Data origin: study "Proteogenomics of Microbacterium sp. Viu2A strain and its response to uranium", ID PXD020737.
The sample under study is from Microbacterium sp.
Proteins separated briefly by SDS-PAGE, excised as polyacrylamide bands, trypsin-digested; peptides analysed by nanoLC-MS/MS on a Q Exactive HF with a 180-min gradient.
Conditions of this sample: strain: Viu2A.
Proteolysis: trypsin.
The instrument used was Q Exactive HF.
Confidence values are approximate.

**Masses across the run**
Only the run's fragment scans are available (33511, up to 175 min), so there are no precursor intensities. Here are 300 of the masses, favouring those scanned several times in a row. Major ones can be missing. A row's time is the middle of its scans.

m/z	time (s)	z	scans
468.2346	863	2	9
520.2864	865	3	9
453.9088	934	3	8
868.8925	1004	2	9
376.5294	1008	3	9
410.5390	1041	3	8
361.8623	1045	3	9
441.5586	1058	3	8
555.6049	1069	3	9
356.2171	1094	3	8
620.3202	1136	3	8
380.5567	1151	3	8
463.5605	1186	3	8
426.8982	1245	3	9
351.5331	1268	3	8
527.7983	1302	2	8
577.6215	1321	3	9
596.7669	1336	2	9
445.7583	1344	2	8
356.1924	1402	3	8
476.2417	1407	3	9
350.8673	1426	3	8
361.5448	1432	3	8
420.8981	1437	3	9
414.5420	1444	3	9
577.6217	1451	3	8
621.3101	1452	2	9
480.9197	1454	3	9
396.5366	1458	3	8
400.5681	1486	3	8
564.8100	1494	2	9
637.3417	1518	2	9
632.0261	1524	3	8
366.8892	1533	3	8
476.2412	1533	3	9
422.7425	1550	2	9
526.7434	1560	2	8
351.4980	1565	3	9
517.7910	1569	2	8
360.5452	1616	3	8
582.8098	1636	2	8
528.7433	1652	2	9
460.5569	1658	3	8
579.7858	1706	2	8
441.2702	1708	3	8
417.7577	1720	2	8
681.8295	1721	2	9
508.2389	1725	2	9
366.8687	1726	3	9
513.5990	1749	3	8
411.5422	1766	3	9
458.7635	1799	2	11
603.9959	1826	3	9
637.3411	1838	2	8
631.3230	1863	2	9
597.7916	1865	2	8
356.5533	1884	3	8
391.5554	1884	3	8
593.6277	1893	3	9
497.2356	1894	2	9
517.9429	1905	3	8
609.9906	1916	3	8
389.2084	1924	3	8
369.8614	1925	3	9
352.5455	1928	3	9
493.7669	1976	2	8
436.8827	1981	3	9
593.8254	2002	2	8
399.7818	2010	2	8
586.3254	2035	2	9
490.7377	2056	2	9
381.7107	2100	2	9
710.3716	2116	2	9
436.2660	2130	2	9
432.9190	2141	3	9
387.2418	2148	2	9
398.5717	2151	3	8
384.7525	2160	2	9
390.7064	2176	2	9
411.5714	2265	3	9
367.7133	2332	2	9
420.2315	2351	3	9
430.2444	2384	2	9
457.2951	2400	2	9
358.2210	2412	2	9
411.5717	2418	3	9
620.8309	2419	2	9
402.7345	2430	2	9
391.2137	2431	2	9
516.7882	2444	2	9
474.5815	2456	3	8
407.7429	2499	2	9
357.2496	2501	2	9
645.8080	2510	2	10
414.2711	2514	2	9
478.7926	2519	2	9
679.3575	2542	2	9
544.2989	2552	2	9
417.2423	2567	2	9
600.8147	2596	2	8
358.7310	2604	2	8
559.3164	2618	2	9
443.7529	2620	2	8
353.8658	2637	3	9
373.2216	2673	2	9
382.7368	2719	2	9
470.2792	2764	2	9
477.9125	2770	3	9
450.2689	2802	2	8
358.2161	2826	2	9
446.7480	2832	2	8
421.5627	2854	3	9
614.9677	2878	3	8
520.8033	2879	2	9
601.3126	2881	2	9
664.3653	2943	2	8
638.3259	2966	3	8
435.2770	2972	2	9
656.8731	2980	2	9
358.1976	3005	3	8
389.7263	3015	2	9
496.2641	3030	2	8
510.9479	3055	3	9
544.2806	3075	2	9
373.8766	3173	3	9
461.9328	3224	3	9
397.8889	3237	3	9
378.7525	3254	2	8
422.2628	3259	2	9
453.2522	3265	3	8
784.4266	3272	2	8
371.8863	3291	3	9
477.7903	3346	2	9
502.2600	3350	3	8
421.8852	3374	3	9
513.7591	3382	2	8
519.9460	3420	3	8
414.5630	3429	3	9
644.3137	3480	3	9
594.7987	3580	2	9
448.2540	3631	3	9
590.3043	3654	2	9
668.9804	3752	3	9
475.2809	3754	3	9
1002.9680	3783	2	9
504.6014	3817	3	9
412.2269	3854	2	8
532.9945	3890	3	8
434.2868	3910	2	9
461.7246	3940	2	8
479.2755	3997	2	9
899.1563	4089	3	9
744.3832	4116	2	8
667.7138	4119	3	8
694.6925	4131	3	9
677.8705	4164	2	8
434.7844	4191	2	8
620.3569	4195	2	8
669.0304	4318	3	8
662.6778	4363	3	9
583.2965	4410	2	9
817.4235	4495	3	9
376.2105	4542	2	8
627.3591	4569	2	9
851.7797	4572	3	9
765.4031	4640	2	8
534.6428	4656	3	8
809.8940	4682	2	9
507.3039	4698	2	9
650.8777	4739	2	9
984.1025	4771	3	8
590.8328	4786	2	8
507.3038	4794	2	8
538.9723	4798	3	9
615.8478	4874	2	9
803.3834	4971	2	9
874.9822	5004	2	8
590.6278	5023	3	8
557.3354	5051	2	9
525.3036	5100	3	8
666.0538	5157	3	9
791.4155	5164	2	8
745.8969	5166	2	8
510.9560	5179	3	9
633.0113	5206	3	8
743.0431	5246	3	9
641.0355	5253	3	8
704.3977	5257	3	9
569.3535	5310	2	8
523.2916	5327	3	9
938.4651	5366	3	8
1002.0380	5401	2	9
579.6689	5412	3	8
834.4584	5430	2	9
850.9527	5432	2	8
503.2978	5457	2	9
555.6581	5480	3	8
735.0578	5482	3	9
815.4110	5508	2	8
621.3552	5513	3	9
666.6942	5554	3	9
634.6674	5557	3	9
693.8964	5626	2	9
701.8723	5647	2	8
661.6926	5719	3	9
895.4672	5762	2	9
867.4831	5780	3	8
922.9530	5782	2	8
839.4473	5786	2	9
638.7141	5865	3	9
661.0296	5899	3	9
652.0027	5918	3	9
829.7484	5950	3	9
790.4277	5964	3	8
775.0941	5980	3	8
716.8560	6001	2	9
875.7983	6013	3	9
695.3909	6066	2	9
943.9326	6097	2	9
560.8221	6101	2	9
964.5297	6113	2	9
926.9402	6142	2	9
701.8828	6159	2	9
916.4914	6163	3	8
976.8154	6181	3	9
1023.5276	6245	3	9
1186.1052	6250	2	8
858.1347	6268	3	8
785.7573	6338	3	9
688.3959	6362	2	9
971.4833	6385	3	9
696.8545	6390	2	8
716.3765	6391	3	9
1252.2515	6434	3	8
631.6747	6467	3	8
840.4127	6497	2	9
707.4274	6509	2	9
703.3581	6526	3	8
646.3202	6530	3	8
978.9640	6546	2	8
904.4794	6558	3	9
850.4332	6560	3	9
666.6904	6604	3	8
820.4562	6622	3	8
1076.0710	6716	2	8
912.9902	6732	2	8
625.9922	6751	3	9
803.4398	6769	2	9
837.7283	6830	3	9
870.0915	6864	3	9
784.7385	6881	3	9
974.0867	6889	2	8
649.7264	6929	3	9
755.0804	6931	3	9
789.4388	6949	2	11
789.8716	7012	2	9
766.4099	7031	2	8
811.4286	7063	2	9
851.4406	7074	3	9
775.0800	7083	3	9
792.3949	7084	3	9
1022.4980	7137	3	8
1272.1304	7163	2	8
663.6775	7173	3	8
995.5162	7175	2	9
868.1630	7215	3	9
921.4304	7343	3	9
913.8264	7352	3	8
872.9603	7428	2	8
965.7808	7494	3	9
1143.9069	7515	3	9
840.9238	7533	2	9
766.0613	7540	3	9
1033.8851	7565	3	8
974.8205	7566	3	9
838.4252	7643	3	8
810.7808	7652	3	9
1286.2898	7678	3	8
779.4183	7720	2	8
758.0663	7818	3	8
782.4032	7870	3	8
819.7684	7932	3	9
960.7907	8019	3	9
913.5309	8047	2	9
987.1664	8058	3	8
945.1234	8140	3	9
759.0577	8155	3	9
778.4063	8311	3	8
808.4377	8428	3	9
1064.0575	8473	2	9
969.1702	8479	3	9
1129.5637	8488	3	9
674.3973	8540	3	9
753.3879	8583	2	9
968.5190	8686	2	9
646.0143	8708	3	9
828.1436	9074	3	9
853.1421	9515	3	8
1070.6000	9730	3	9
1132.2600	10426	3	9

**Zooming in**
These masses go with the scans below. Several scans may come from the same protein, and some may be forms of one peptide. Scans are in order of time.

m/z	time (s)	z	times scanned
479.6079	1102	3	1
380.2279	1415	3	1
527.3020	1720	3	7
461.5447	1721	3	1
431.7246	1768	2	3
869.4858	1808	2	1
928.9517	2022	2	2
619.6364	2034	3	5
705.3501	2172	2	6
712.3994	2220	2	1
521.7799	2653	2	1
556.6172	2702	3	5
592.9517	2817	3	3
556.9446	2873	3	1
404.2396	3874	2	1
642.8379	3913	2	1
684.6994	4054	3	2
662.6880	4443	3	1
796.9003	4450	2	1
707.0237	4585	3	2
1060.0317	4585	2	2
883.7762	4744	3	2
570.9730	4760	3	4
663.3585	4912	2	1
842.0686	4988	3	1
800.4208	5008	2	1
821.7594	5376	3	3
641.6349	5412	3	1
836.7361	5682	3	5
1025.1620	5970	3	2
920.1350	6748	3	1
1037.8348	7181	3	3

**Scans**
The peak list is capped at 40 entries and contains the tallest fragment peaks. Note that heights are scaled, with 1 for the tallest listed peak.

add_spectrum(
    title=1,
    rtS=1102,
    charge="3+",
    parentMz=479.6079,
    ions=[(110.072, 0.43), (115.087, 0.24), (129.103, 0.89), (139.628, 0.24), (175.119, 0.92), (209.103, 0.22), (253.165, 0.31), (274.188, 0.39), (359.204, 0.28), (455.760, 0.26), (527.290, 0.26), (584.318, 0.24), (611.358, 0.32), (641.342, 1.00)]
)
Peptide matches:
* LRQENPALRPSR (90%)
From: Glycogen debranching protein GlgX (glgX, A0ACD4B1J9, Microbacterium maritypicum)
Explained peaks: y1 (175.119) | b2-NH3 (253.165) | y3 (359.204) | y8^2+ (455.760) | b4 (527.290) | y10^2+ (584.318) | y5-NH3 (611.358) | b5 (641.342)

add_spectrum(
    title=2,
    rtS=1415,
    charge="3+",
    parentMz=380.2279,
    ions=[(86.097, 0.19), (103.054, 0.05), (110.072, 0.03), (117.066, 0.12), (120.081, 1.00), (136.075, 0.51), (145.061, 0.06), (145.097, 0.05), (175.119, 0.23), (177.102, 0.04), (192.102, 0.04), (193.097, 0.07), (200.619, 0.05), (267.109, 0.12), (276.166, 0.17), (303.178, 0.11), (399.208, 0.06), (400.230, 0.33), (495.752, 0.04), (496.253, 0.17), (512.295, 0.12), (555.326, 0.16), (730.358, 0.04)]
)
Peptide matches:
* IVRGELAPGAR (90%)
From: GntR family transcriptional regulator (F6W70_00855, A0AAD3X2D2, Microbacterium maritypicum)
Explained peaks: imm(L/I) (86.097) | y1 (175.119) | y4^2+ (200.619) | y3 (303.178) | y4 (400.230) | b5 (555.326)

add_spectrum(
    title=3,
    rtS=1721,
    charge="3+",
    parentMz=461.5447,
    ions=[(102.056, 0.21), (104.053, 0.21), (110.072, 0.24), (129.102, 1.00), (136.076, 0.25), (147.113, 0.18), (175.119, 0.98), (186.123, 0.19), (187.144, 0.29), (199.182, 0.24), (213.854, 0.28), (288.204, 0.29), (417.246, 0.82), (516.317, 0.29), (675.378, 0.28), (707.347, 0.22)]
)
Peptide matches:
* EHSPDGDEVELR (90%)
From: MEDS domain-containing protein (MLI01_04120, A0A4Y4B5G6, Microbacterium maritypicum)
Explained peaks: a1 (102.056) | imm(H) (110.072) | y1 (175.119) | y2 (288.204) | y3 (417.246) | y4 (516.317)

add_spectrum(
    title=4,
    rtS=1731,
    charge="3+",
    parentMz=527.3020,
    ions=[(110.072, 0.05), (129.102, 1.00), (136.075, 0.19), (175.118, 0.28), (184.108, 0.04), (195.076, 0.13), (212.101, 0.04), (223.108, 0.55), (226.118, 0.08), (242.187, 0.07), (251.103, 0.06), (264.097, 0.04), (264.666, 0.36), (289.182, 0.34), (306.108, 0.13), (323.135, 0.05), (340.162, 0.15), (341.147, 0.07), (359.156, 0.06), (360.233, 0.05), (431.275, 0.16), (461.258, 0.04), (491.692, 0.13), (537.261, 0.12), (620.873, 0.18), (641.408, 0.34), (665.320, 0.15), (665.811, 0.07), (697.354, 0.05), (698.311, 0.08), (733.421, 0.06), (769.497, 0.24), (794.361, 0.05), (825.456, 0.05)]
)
Peptide matches:
* NPQTGAEIKIPAGKR (99%)
From: HU family DNA-binding protein (NMQ05_17290, A0ACD4B633, Microbacterium maritypicum)
Explained peaks: y1 (175.118) | a2 (184.108) | b2-NH3 (195.076) | b2 (212.101) | int. PQ (226.118) | int. IK (242.187) | y5^2+ (264.666) | b3-NH3 (323.135) | b3 (340.162) | int. TGAE (359.156) | y3 (360.233) | y4 (431.275) | y12^2+ (620.873) | y6 (641.408) | b7 (698.311) | y14^2+ (733.421) | y7 (769.497) | b8-NH3 (794.361)

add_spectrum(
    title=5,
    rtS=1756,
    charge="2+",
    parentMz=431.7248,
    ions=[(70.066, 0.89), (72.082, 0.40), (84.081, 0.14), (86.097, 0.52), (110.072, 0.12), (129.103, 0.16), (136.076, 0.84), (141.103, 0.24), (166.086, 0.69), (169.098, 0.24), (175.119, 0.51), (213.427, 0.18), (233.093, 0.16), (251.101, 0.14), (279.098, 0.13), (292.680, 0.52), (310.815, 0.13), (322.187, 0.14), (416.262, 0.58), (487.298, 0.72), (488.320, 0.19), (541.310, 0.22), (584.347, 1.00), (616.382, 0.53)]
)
Peptide matches:
* YDPAAVAR (99%)
From: Glycosyltransferase (PWF71_10720, A0AAJ5SHE8, Microbacterium maritypicum)
Explained peaks: imm(P) (70.066) | imm(V) (72.082) | imm(Y) (136.076) | int. PA-CO (141.103) | int. PA (169.098) | y1 (175.119) | a2 (251.101) | b2 (279.098) | y6^2+ (292.680) | y4 (416.262) | y5 (487.298) | y6 (584.347)

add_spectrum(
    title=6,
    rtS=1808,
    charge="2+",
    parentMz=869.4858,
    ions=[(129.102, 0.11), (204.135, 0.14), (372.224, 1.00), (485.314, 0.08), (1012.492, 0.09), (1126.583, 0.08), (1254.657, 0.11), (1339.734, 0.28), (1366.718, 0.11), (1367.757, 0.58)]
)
Peptide matches:
* TGRNPQTGAEIKIPAGK (90%)
From: HU family DNA-binding protein (NMQ05_17290, A0ACD4B633, Microbacterium maritypicum)
Explained peaks: y1-H2O (129.102) | y2 (204.135) | y4 (372.224) | y5 (485.314) | b10 (1012.492) | b13 (1366.718)

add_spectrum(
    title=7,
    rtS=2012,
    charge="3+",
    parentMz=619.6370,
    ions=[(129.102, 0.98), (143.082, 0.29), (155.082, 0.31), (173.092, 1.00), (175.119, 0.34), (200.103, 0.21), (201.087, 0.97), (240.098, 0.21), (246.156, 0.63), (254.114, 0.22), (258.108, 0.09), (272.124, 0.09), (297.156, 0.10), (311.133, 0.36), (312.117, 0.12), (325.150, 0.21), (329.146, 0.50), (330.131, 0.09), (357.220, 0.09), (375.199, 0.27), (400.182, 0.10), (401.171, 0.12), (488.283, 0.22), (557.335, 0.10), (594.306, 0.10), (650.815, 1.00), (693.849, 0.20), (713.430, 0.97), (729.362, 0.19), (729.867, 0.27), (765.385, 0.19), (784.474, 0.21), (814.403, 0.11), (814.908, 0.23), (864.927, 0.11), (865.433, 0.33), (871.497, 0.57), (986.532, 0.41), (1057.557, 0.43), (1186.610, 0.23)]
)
Peptide matches:
* AEQAAAEEADSAPKIEAR (99%)
From: DNA repair ATPase (MLI01_19190, A0A4Y4B9R2, Microbacterium maritypicum)
Explained peaks: int. AA (143.082) | a2 (173.092) | y1 (175.119) | int. QA (200.103) | b2 (201.087) | int. EQ-H2O (240.098) | y2 (246.156) | int. AAE-H2O (254.114) | int. EQ (258.108) | int. AAE (272.124) | b3-H2O (311.133) | b3-NH3 (312.117) | b3 (329.146) | int. AEE (330.131) | y6^2+ (357.220) | y3 (375.199) | b4 (400.182) | y4 (488.283) | y13^2+ (693.849) | y6 (713.430) | y14^2+ (729.362) | y14^2+ isotope (729.867) | y7 (784.474) | y8 (871.497) | y9 (986.532) | y10 (1057.557) | y11 (1186.610)

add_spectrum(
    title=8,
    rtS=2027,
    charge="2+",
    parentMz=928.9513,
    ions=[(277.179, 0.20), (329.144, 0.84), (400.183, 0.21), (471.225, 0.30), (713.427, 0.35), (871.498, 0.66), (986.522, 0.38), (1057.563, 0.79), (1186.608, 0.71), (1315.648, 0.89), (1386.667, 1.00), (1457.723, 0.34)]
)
The same neutral mass as scan 7, in a different charge state and at about the same time. The peaks in common include scan 7's b3, b4, y6, y8, y9, y10 and y11.
Peptide matches:
* AEQAAAEEADSAPKIEAR (99%)
From: DNA repair ATPase (MLI01_19190, A0A4Y4B9R2, Microbacterium maritypicum)
Explained peaks: b3 (329.144) | b4 (400.183) | b5 (471.225) | y6 (713.427) | y8 (871.498) | y9 (986.522) | y10 (1057.563) | y11 (1186.608) | y12 (1315.648) | y13 (1386.667) | y14 (1457.723)

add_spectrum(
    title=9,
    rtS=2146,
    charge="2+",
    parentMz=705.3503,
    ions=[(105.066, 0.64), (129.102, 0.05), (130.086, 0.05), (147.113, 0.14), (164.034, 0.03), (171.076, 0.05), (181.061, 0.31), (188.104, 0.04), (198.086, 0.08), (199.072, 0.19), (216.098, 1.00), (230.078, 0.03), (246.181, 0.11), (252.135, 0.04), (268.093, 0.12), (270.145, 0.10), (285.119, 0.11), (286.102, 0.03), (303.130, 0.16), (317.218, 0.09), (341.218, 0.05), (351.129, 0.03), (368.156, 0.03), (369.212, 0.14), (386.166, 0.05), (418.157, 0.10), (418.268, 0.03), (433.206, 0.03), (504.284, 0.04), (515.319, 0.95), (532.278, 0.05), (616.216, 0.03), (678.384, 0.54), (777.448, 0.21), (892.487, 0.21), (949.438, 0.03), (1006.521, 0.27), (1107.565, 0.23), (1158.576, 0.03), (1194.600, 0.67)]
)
Peptide matches:
* SQSTNDVYPTAVK (99%)
From: Aspartate ammonia-lyase (aspA, A0A4Y4B858, Microbacterium maritypicum)
Explained peaks: y1-H2O (129.102) | y1-NH3 (130.086) | y1 (147.113) | a2 (188.104) | b2-H2O (198.086) | b2-NH3 (199.072) | b2 (216.098) | int. ND (230.078) | y2 (246.181) | int. PTA-H2O (252.135) | int. PTA (270.145) | b3-H2O (285.119) | b3-NH3 (286.102) | b3 (303.130) | y3 (317.218) | int. PTAV (369.212) | b4-H2O (386.166) | int. STND (418.157) | y4 (418.268) | int. YPTA (433.206) | y5 (515.319) | b6-NH3 (616.216) | y6 (678.384) | y7 (777.448) | y8 (892.487) | y9 (1006.521) | y10 (1107.565) | y11 (1194.600)

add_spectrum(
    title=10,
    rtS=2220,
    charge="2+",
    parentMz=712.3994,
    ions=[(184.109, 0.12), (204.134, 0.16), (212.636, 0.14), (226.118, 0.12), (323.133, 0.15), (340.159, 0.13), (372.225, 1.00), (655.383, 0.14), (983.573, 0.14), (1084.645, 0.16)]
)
Relative to scan 4, the neutral mass is about 156.10 Da lighter. Shared peaks include that scan's b3. Shifted by that mass, divided by the ion's charge: scan 4's y3 to 204.134 (y2 here), y14^2+ to 655.383 (y13^2+ here).
Peptide matches:
* NPQTGAEIKIPAGK (90%)
From: HU family DNA-binding protein (NMQ05_17290, A0ACD4B633, Microbacterium maritypicum)
Explained peaks: a2 (184.109) | y2 (204.134) | int. PQ (226.118) | b3-NH3 (323.133) | b3 (340.159) | y4 (372.225) | y13^2+ (655.383) | y10 (983.573) | y11 (1084.645)

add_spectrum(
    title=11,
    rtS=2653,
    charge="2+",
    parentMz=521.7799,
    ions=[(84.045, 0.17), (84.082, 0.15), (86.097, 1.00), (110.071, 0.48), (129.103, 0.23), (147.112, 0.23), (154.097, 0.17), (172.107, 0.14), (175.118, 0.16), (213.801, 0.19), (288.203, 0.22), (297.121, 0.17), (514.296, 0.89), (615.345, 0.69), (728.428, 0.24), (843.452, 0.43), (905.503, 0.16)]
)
Peptide matches:
* QADITPELR (99%)
From: Glutamate synthase (MLI01_18760, A0A4Y4B5C8, Microbacterium maritypicum)
Explained peaks: imm(E-H2O) (84.045) | imm(L/I) (86.097) | a2 (172.107) | y1 (175.118) | y2 (288.203) | b3-H2O (297.121) | y4 (514.296) | y5 (615.345) | y6 (728.428) | y7 (843.452)

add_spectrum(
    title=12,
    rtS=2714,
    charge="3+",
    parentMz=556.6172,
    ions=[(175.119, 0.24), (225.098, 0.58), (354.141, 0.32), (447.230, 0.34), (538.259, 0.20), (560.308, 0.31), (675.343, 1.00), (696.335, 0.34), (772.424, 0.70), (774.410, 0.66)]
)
Peptide matches:
* SHEIAGTPTVDINGTR (99%)
From: DsbA family protein (NMQ05_14485, A0ACD4B497, Microbacterium maritypicum)
Explained peaks: y1 (175.119) | b2 (225.098) | b3 (354.141) | y4 (447.230) | b5 (538.259) | y6 (675.343) | b7 (696.335) | y7 (774.410)

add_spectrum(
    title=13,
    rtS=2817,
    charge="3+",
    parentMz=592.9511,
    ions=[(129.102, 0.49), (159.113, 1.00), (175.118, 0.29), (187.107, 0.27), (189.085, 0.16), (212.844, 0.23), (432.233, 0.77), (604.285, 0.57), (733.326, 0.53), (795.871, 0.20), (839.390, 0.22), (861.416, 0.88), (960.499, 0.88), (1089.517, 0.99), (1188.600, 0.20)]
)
Peptide matches:
* VSEDGTVEVKEGDAWR (99%)
From: DNA repair ATPase (MLI01_19190, A0A4Y4B9R2, Microbacterium maritypicum)
Explained peaks: a2 (159.113) | y1 (175.118) | b2 (187.107) | y3 (432.233) | y5 (604.285) | y6 (733.326) | y14^2+ (795.871) | y15^2+ (839.390) | y7 (861.416) | y8 (960.499) | y9 (1089.517) | y10 (1188.600)

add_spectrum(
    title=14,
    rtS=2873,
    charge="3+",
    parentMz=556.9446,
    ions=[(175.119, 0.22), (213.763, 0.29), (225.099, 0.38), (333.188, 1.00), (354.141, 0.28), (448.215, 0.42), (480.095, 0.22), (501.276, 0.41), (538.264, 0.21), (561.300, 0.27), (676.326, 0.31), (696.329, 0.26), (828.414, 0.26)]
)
Compared with scan 12, the neutral mass is about 0.98 Da heavier. Recurring here: scan 12's b2, b3, b5, b7 and y1. Shifted by that mass: scan 12's y4 to 448.215, y6 to 676.326.
Peptide matches:
* SHEIAGTPTVDIN(+0.98)GTR (99%)
From: DsbA family protein (NMQ05_14485, A0ACD4B497, Microbacterium maritypicum)
Explained peaks: y1 (175.119) | b2 (225.099) | y3 (333.188) | b3 (354.141) | y4 (448.215) | b5 (538.264) | y5 (561.300) | y6 (676.326) | b7 (696.329)

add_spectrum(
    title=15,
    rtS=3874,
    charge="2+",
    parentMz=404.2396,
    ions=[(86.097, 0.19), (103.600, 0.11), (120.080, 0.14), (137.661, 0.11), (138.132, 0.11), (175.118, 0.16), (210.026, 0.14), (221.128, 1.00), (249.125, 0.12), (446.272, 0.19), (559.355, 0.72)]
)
Peptide matches:
* TFLSLAR (95%)
From: Glycosyltransferase (PWF71_10720, A0AAJ5SHE8, Microbacterium maritypicum)
Explained peaks: imm(L/I) (86.097) | imm(F) (120.080) | y1 (175.118) | a2 (221.128) | b2 (249.125) | y4 (446.272) | y5 (559.355)

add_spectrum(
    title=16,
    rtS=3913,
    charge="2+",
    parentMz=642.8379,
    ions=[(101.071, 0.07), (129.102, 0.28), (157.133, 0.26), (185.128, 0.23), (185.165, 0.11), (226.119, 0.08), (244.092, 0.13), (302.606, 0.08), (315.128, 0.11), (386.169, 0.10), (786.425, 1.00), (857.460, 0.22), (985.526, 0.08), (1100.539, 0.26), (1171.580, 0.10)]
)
Peptide matches:
* IADQAPQWSLR (99%)
From: Glycosyltransferase (PWF71_10720, A0AAJ5SHE8, Microbacterium maritypicum)
Explained peaks: imm(Q) (101.071) | a2 (157.133) | b2 (185.128) | int. PQ (226.119) | int. DQ (244.092) | int. ADQ (315.128) | int. ADQA (386.169) | y6 (786.425) | y7 (857.460) | y8 (985.526) | y9 (1100.539) | y10 (1171.580)

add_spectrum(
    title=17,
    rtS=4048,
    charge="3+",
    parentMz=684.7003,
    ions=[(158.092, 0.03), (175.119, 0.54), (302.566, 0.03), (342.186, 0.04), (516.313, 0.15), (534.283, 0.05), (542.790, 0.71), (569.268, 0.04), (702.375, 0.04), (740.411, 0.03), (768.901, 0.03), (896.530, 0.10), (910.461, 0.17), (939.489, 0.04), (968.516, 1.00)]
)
Peptide matches:
* ANREIGVLDPERADLIDR (90%)
From: Aspartate ammonia-lyase (aspA, A0A4Y4B858, Microbacterium maritypicum)
Explained peaks: a2 (158.092) | y1 (175.119) | b3 (342.186) | y4 (516.313) | y9-NH3^2+ (534.283) | y9^2+ (542.790) | int. PERAD (569.268) | y6 (702.375) | b7 (740.411) | b14^2+ (768.901) | b17^2+ (939.489) | b9 (968.516)

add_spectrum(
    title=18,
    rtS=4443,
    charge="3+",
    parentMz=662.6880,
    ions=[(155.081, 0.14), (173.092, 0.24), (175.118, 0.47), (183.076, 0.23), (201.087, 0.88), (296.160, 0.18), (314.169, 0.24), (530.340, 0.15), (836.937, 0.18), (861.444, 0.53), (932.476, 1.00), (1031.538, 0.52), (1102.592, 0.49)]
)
Peptide matches:
* EALLEEAKAVADESNIKR (90%)
From: DNA repair ATPase (MLI01_19190, A0A4Y4B9R2, Microbacterium maritypicum)
Explained peaks: a2 (173.092) | y1 (175.118) | b2-H2O (183.076) | b2 (201.087) | b3-H2O (296.160) | b3 (314.169) | y4 (530.340) | y15^2+ (836.937) | y7 (861.444) | y8 (932.476) | y9 (1031.538) | y10 (1102.592)

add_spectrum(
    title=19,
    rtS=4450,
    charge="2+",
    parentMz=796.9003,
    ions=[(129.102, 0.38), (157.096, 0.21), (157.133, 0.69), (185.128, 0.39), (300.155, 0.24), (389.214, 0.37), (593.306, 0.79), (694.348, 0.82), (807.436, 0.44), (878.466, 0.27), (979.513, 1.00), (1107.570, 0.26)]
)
Peptide matches:
* ALDDAQTALTGFGQGK (99%)
From: Penicillin-binding transpeptidase domain-containing protein (PWF71_00160, A0AAJ6ANG7, Microbacterium maritypicum)
Explained peaks: y1-H2O (129.102) | a2 (157.133) | b2 (185.128) | b3 (300.155) | y4 (389.214) | y6 (593.306) | y7 (694.348) | y8 (807.436) | y9 (878.466) | y10 (979.513) | y11 (1107.570)

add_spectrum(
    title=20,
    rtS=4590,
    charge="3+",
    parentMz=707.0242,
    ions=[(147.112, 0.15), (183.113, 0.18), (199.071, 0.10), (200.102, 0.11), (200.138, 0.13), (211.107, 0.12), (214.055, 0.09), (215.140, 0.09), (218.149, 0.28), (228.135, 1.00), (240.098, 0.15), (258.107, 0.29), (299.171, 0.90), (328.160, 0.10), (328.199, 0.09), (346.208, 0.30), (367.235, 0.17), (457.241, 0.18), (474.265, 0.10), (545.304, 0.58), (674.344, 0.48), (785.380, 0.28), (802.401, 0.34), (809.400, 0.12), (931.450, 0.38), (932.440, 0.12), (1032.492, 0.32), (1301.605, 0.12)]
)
Peptide matches:
* LNALTSSLSEATEQEAQQAK (99%)
From: a variant or close relative of DNA repair ATPase (MLI01_19190, A0A4Y4B9R2, Microbacterium maritypicum)
Explained peaks: y1 (147.112) | int. AQ (200.102) | a2 (200.138) | b2-NH3 (211.107) | int. LT (215.140) | y2 (218.149) | b2 (228.135) | int. EQ-H2O (240.098) | int. EQ (258.107) | b3 (299.171) | int. AQQ (328.160) | y3-H2O (328.199) | y3 (346.208) | y4-NH3 (457.241) | y4 (474.265) | y5 (545.304) | y6 (674.344) | y7-NH3 (785.380) | y7 (802.401) | y8 (931.450) | y9 (1032.492) | y12-H2O (1301.605)

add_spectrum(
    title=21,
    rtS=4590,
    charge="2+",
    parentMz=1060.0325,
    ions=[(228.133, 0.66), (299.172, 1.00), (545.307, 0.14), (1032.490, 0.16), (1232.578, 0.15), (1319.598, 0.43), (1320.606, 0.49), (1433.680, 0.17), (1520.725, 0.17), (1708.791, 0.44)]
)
The same neutral mass as scan 20, in a different charge state and at about the same time. Shared peaks include scan 20's b2, b3, y5 and y9.
Peptide matches:
* LNALTSSLSEATEQEAQQAK (90%)
From: a variant or close relative of DNA repair ATPase (MLI01_19190, A0A4Y4B9R2, Microbacterium maritypicum)
Explained peaks: b2 (228.133) | b3 (299.172) | y5 (545.307) | y9 (1032.490) | y11 (1232.578) | y12 (1319.598) | y12 isotope (1320.606)

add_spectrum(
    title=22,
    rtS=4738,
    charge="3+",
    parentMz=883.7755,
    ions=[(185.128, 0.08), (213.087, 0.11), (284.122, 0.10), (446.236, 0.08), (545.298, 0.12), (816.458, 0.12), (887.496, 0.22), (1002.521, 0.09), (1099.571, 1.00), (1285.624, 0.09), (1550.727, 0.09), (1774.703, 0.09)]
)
Peptide matches:
* LAASLAHGALSNEEGEPDASALVAEAR (90%)
From: DNA repair protein RecN (recN, A0A4Y4BCY9, Microbacterium maritypicum)
Explained peaks: b2 (185.128) | int. PD (213.087) | int. GEP (284.122) | y4 (446.236) | y5 (545.298) | y8 (816.458) | y9 (887.496) | y10 (1002.521) | y11 (1099.571) | y13 (1285.624) | b16 (1550.727)

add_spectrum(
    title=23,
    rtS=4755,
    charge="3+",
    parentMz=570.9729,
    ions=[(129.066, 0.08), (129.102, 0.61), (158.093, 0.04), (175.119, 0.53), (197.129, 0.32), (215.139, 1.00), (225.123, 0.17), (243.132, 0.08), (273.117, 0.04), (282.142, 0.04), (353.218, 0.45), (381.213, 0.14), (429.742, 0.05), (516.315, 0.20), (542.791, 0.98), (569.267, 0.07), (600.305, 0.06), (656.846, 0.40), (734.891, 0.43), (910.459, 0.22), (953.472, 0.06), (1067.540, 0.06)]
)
Compared with scan 17, this peptide measures about 341.18 Da lighter. The peaks in common include that scan's y1, y4 and y9^2+.
Peptide matches:
* EIGVLDPERADLIDR (99%)
From: Aspartate ammonia-lyase (aspA, A0A4Y4B858, Microbacterium maritypicum)
Explained peaks: y1-NH3 (158.093) | y1 (175.119) | a2 (215.139) | b2-H2O (225.123) | b2 (243.132) | y2-NH3 (273.117) | b3-H2O (282.142) | b4-H2O (381.213) | y7^2+ (429.742) | y4 (516.315) | y9^2+ (542.791) | int. PERAD (569.267) | y10^2+ (600.305) | y11^2+ (656.846) | y13^2+ (734.891) | y9-NH3 (1067.540)

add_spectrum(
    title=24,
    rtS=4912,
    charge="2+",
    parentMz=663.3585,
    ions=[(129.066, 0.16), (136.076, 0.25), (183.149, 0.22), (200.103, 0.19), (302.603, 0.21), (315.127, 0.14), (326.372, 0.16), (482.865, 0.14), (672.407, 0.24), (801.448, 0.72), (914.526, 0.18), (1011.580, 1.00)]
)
Peptide matches:
* AGADPLEIELAAR (99%)
From: GntR family transcriptional regulator (F6W70_14580, A0AAD3X1N3, Microbacterium maritypicum)
Explained peaks: b2 (129.066) | b3 (200.103) | b4 (315.127) | y6 (672.407) | y7 (801.448) | y8 (914.526) | y9 (1011.580)

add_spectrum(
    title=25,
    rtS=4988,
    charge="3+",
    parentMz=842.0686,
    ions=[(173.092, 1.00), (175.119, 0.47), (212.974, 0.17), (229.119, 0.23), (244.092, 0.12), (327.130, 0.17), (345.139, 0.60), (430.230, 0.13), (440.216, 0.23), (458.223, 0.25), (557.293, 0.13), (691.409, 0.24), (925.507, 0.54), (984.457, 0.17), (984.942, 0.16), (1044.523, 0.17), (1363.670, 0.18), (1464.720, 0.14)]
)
Peptide matches:
* TAGDLVEATSDTGSFM(+15.99)SFSSTLKR (90%)
From: Aspartate ammonia-lyase (aspA, A0A4Y4B858, Microbacterium maritypicum)
Explained peaks: b2 (173.092) | y1 (175.119) | int. DL (229.119) | int. AGD (244.092) | b4-H2O (327.130) | b4 (345.139) | a5 (430.230) | b5-H2O (440.216) | b5 (458.223) | b6 (557.293) | y6 (691.409) | y8 (925.507) | y18^2+ (984.457) | y12 (1363.670) | y13 (1464.720)

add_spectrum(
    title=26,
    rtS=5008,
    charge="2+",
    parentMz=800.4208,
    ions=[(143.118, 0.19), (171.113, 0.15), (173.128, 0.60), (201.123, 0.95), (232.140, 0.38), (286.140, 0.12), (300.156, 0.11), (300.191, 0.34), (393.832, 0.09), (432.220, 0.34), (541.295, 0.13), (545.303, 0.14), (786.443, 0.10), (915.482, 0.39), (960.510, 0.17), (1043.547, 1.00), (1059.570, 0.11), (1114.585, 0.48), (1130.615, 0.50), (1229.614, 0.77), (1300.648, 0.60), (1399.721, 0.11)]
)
Peptide matches:
* SLVADAGAEQLLAEGR (99%)
From: Glycosyltransferase (PWF71_10720, A0AAJ5SHE8, Microbacterium maritypicum)
Explained peaks: int. VA-CO (143.118) | int. VA (171.113) | a2 (173.128) | b2 (201.123) | y2 (232.140) | int. VAD (286.140) | b3 (300.191) | y4 (432.220) | y5 (545.303) | y7 (786.443) | y8 (915.482) | y10 (1043.547) | y11 (1114.585) | y12 (1229.614) | y13 (1300.648) | y14 (1399.721)

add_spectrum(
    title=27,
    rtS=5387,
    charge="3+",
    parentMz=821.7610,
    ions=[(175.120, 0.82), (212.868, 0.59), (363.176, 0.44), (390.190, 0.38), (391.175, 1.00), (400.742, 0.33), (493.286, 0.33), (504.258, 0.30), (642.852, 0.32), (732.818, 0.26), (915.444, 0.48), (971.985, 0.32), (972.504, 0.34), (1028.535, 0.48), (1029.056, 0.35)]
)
Peptide matches:
* QAAHLIEEATDAAAVGDLAGLRDR (90%)
From: DNA repair ATPase (MLI01_19190, A0A4Y4B9R2, Microbacterium maritypicum)
Explained peaks: y1 (175.120) | b4-H2O (390.190) | b4-NH3 (391.175) | y7^2+ (400.742) | b5-NH3 (504.258) | y13^2+ (642.852) | y18^2+ (915.444) | y19^2+ (971.985) | y9 (972.504) | y20^2+ (1028.535)

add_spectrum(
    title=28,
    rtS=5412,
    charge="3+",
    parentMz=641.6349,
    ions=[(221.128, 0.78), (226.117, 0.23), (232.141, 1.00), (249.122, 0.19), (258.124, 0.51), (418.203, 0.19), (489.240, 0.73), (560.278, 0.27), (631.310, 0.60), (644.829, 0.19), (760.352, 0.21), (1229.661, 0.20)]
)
Peptide matches:
* TFEDQFGPQLEAAAADGR (90%)
From: DsbA family protein (NMQ05_14485, A0ACD4B497, Microbacterium maritypicum)
Explained peaks: a2 (221.128) | int. PQ (226.117) | y2 (232.141) | b2 (249.122) | y4 (418.203) | y5 (489.240) | y6 (560.278) | y7 (631.310) | y8 (760.352)

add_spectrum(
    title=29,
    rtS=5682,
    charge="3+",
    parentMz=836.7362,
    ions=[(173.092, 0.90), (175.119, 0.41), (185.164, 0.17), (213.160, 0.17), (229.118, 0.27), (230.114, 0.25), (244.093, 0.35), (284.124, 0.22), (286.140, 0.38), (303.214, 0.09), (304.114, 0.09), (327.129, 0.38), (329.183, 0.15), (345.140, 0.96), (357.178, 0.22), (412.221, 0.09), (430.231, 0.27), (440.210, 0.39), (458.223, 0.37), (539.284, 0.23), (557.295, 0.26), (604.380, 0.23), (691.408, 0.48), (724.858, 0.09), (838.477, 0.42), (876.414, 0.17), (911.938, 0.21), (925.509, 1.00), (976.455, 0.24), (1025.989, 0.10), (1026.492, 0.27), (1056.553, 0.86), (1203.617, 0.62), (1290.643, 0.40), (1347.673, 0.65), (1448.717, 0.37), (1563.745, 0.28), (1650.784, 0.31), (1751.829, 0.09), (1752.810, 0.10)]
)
Relative to scan 25, this peptide measures about 16.00 Da lighter. Recurring here: that scan's b2, b4, b5, b6, y1, y6 and y8. Moved by the same mass, divided by the ion's charge: that scan's y12 to 1347.673, y13 to 1448.717, y18^2+ to 976.455.
Peptide matches:
* TAGDLVEATSDTGSFMSFSSTLKR (99%)
From: Aspartate ammonia-lyase (aspA, A0A4Y4B858, Microbacterium maritypicum)
Explained peaks: b2 (173.092) | y1 (175.119) | int. LV-CO (185.164) | int. LV (213.160) | int. DL (229.118) | b3 (230.114) | int. AGD (244.093) | int. GDL (286.140) | y2 (303.214) | int. TSD (304.114) | b4-H2O (327.129) | b4 (345.140) | int. AGDL (357.178) | a5 (430.231) | b5-H2O (440.210) | b5 (458.223) | b6-H2O (539.284) | b6 (557.295) | y5 (604.380) | y6 (691.408) | y13^2+ (724.858) | y7 (838.477) | y16^2+ (876.414) | y17^2+ (911.938) | y8 (925.509) | y18^2+ (976.455) | y19^2+ (1025.989) | y9 (1056.553) | y10 (1203.617) | y11 (1290.643) | y12 (1347.673) | y13 (1448.717) | y14 (1563.745) | y15 (1650.784) | y16 (1751.829)

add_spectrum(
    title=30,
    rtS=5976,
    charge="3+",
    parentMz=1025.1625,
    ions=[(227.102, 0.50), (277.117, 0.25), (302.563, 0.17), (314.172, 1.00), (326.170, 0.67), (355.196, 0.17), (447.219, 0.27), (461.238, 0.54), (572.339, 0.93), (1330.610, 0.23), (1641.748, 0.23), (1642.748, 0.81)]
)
Peptide matches:
* AIEFVPEVVNGYNPDVTTYDYDPEKAK (60%)
* something unlisted (40%)
From: ABC transporter substrate-binding protein (NMQ05_03915, A0ACD4B8U1, Microbacterium maritypicum), if the peptide is right
Explained peaks: int. PE (227.102) | int. EF (277.117) | b3 (314.172) | int. VPE (326.170) | int. PEK (355.196) | b4 (461.238) | y5 (572.339) | y11 (1330.610) | y14 (1641.748)

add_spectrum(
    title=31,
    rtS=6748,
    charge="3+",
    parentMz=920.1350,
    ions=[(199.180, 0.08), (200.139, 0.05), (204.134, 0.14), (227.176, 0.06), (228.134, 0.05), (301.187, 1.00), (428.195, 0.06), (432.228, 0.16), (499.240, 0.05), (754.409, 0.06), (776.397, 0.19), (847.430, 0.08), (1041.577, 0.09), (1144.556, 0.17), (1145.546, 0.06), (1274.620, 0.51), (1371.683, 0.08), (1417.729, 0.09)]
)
Peptide matches:
* LLSSGPQAGFGEINLPAMQAGSSIMPGK (90%)
From: Aspartate ammonia-lyase (aspA, A0A4Y4B858, Microbacterium maritypicum)
Explained peaks: a2 (199.180) | int. IN-CO (200.139) | y2 (204.134) | b2 (227.176) | int. IN (228.134) | y3 (301.187) | int. PAMQ (428.195) | y4 (432.228) | b8 (754.409) | y8 (776.397) | y9 (847.430) | b12 (1144.556) | y13 (1274.620) | b14 (1371.683)

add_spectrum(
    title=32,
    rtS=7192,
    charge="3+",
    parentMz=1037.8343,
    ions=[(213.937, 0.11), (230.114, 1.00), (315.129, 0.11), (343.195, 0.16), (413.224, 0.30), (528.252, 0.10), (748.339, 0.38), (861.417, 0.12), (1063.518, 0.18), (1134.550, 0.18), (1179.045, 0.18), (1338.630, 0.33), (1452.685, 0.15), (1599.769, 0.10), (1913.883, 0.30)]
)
Peptide matches:
* TQLQDAVPMTLGQEFNGFATTLGYDHTR (90%)
From: Aspartate ammonia-lyase (aspA, A0A4Y4B858, Microbacterium maritypicum)
Explained peaks: b2 (230.114) | int. QDA (315.129) | b3 (343.195) | y3 (413.224) | y4 (528.252) | y6 (748.339) | y7 (861.417) | y9 (1063.518) | y10 (1134.550) | y12 (1338.630) | y13 (1452.685) | y14 (1599.769) | y17 (1913.883)

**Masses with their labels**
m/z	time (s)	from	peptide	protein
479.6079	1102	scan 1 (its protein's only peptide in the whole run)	LRQENPALRPSR	glgX (rests on one peptide)
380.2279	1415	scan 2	IVRGELAPGAR	GntR family transcriptional regulator (A0AAD3X2D2)
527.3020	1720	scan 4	NPQTGAEIKIPAGKR	HU family DNA-binding protein (A0ACD4B633)
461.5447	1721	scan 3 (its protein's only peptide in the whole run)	EHSPDGDEVELR	MEDS domain-containing protein (A0A4Y4B5G6) (rests on one peptide)
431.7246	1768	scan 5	YDPAAVAR	Glycosyltransferase (A0AAJ5SHE8)
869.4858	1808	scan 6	TGRNPQTGAEIKIPAGK	HU family DNA-binding protein (A0ACD4B633)
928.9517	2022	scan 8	AEQAAAEEADSAPKIEAR	DNA repair ATPase (A0A4Y4B9R2)
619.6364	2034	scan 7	AEQAAAEEADSAPKIEAR	DNA repair ATPase (A0A4Y4B9R2)
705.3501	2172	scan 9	SQSTNDVYPTAVK	aspA
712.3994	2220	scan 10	NPQTGAEIKIPAGK	HU family DNA-binding protein (A0ACD4B633)
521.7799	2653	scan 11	QADITPELR	Glutamate synthase (A0A4Y4B5C8)
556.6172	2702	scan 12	SHEIAGTPTVDINGTR	DsbA family protein (A0ACD4B497)
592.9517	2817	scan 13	VSEDGTVEVKEGDAWR	DNA repair ATPase (A0A4Y4B9R2)
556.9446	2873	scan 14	SHEIAGTPTVDIN(+0.98)GTR	DsbA family protein (A0ACD4B497)
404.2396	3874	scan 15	TFLSLAR	Glycosyltransferase (A0AAJ5SHE8)
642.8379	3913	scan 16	IADQAPQWSLR	Glycosyltransferase (A0AAJ5SHE8)
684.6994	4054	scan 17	ANREIGVLDPERADLIDR	aspA
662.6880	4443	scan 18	EALLEEAKAVADESNIKR	DNA repair ATPase (A0A4Y4B9R2)
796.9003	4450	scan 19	ALDDAQTALTGFGQGK	Penicillin-binding transpeptidase domain-containing protein (A0AAJ6ANG7)
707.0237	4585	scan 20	LNALTSSLSEATEQEAQQAK	a variant or close relative of DNA repair ATPase (A0A4Y4B9R2)
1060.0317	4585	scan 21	LNALTSSLSEATEQEAQQAK	a variant or close relative of DNA repair ATPase (A0A4Y4B9R2)
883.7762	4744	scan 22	LAASLAHGALSNEEGEPDASALVAEAR	recN
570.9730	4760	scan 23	EIGVLDPERADLIDR	aspA
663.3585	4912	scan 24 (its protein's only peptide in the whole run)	AGADPLEIELAAR	GntR family transcriptional regulator (A0AAD3X1N3) (rests on one peptide)
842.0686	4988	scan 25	TAGDLVEATSDTGSFM(+15.99)SFSSTLKR	aspA
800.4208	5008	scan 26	SLVADAGAEQLLAEGR	Glycosyltransferase (A0AAJ5SHE8)
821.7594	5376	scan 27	QAAHLIEEATDAAAVGDLAGLRDR	DNA repair ATPase (A0A4Y4B9R2)
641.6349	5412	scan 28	TFEDQFGPQLEAAAADGR	DsbA family protein (A0ACD4B497)
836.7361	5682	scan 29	TAGDLVEATSDTGSFMSFSSTLKR	aspA
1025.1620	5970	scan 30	AIEFVPEVVNGYNPDVTTYDYDPEKAK (uncertain)	ABC transporter substrate-binding protein (A0ACD4B8U1), if the peptide is right
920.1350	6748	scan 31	LLSSGPQAGFGEINLPAMQAGSSIMPGK	aspA
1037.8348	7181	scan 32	TQLQDAVPMTLGQEFNGFATTLGYDHTR	aspA

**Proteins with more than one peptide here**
- Scans 4, 6 and 10: 3 peptides of HU family DNA-binding protein (NMQ05_17290, A0ACD4B633, Microbacterium maritypicum). These scans cover residues 64-81 of its 95 residues.
- Scans 5, 15, 16 and 26: 4 peptides of Glycosyltransferase (PWF71_10720, A0AAJ5SHE8, Microbacterium maritypicum). These scans cover residues 182-188, 205-215, 230-245 and 346-353 of its 369 residues.
- Scans 7, 8, 13, 18, 20, 21 and 27: 5 peptides of DNA repair ATPase (MLI01_19190, A0A4Y4B9R2, Microbacterium maritypicum) or of its close relatives.
- Scans 9, 17, 23, 25, 29, 31 and 32: 6 peptides of Aspartate ammonia-lyase (aspA, A0A4Y4B858, Microbacterium maritypicum). These scans cover residues 65-82, 144-156, 193-220, 266-289 and 303-330 of its 486 residues.
- Scans 12, 14 and 28: 2 peptides of DsbA family protein (NMQ05_14485, A0ACD4B497, Microbacterium maritypicum). These scans cover residues 79-96 and 190-205 of its 222 residues.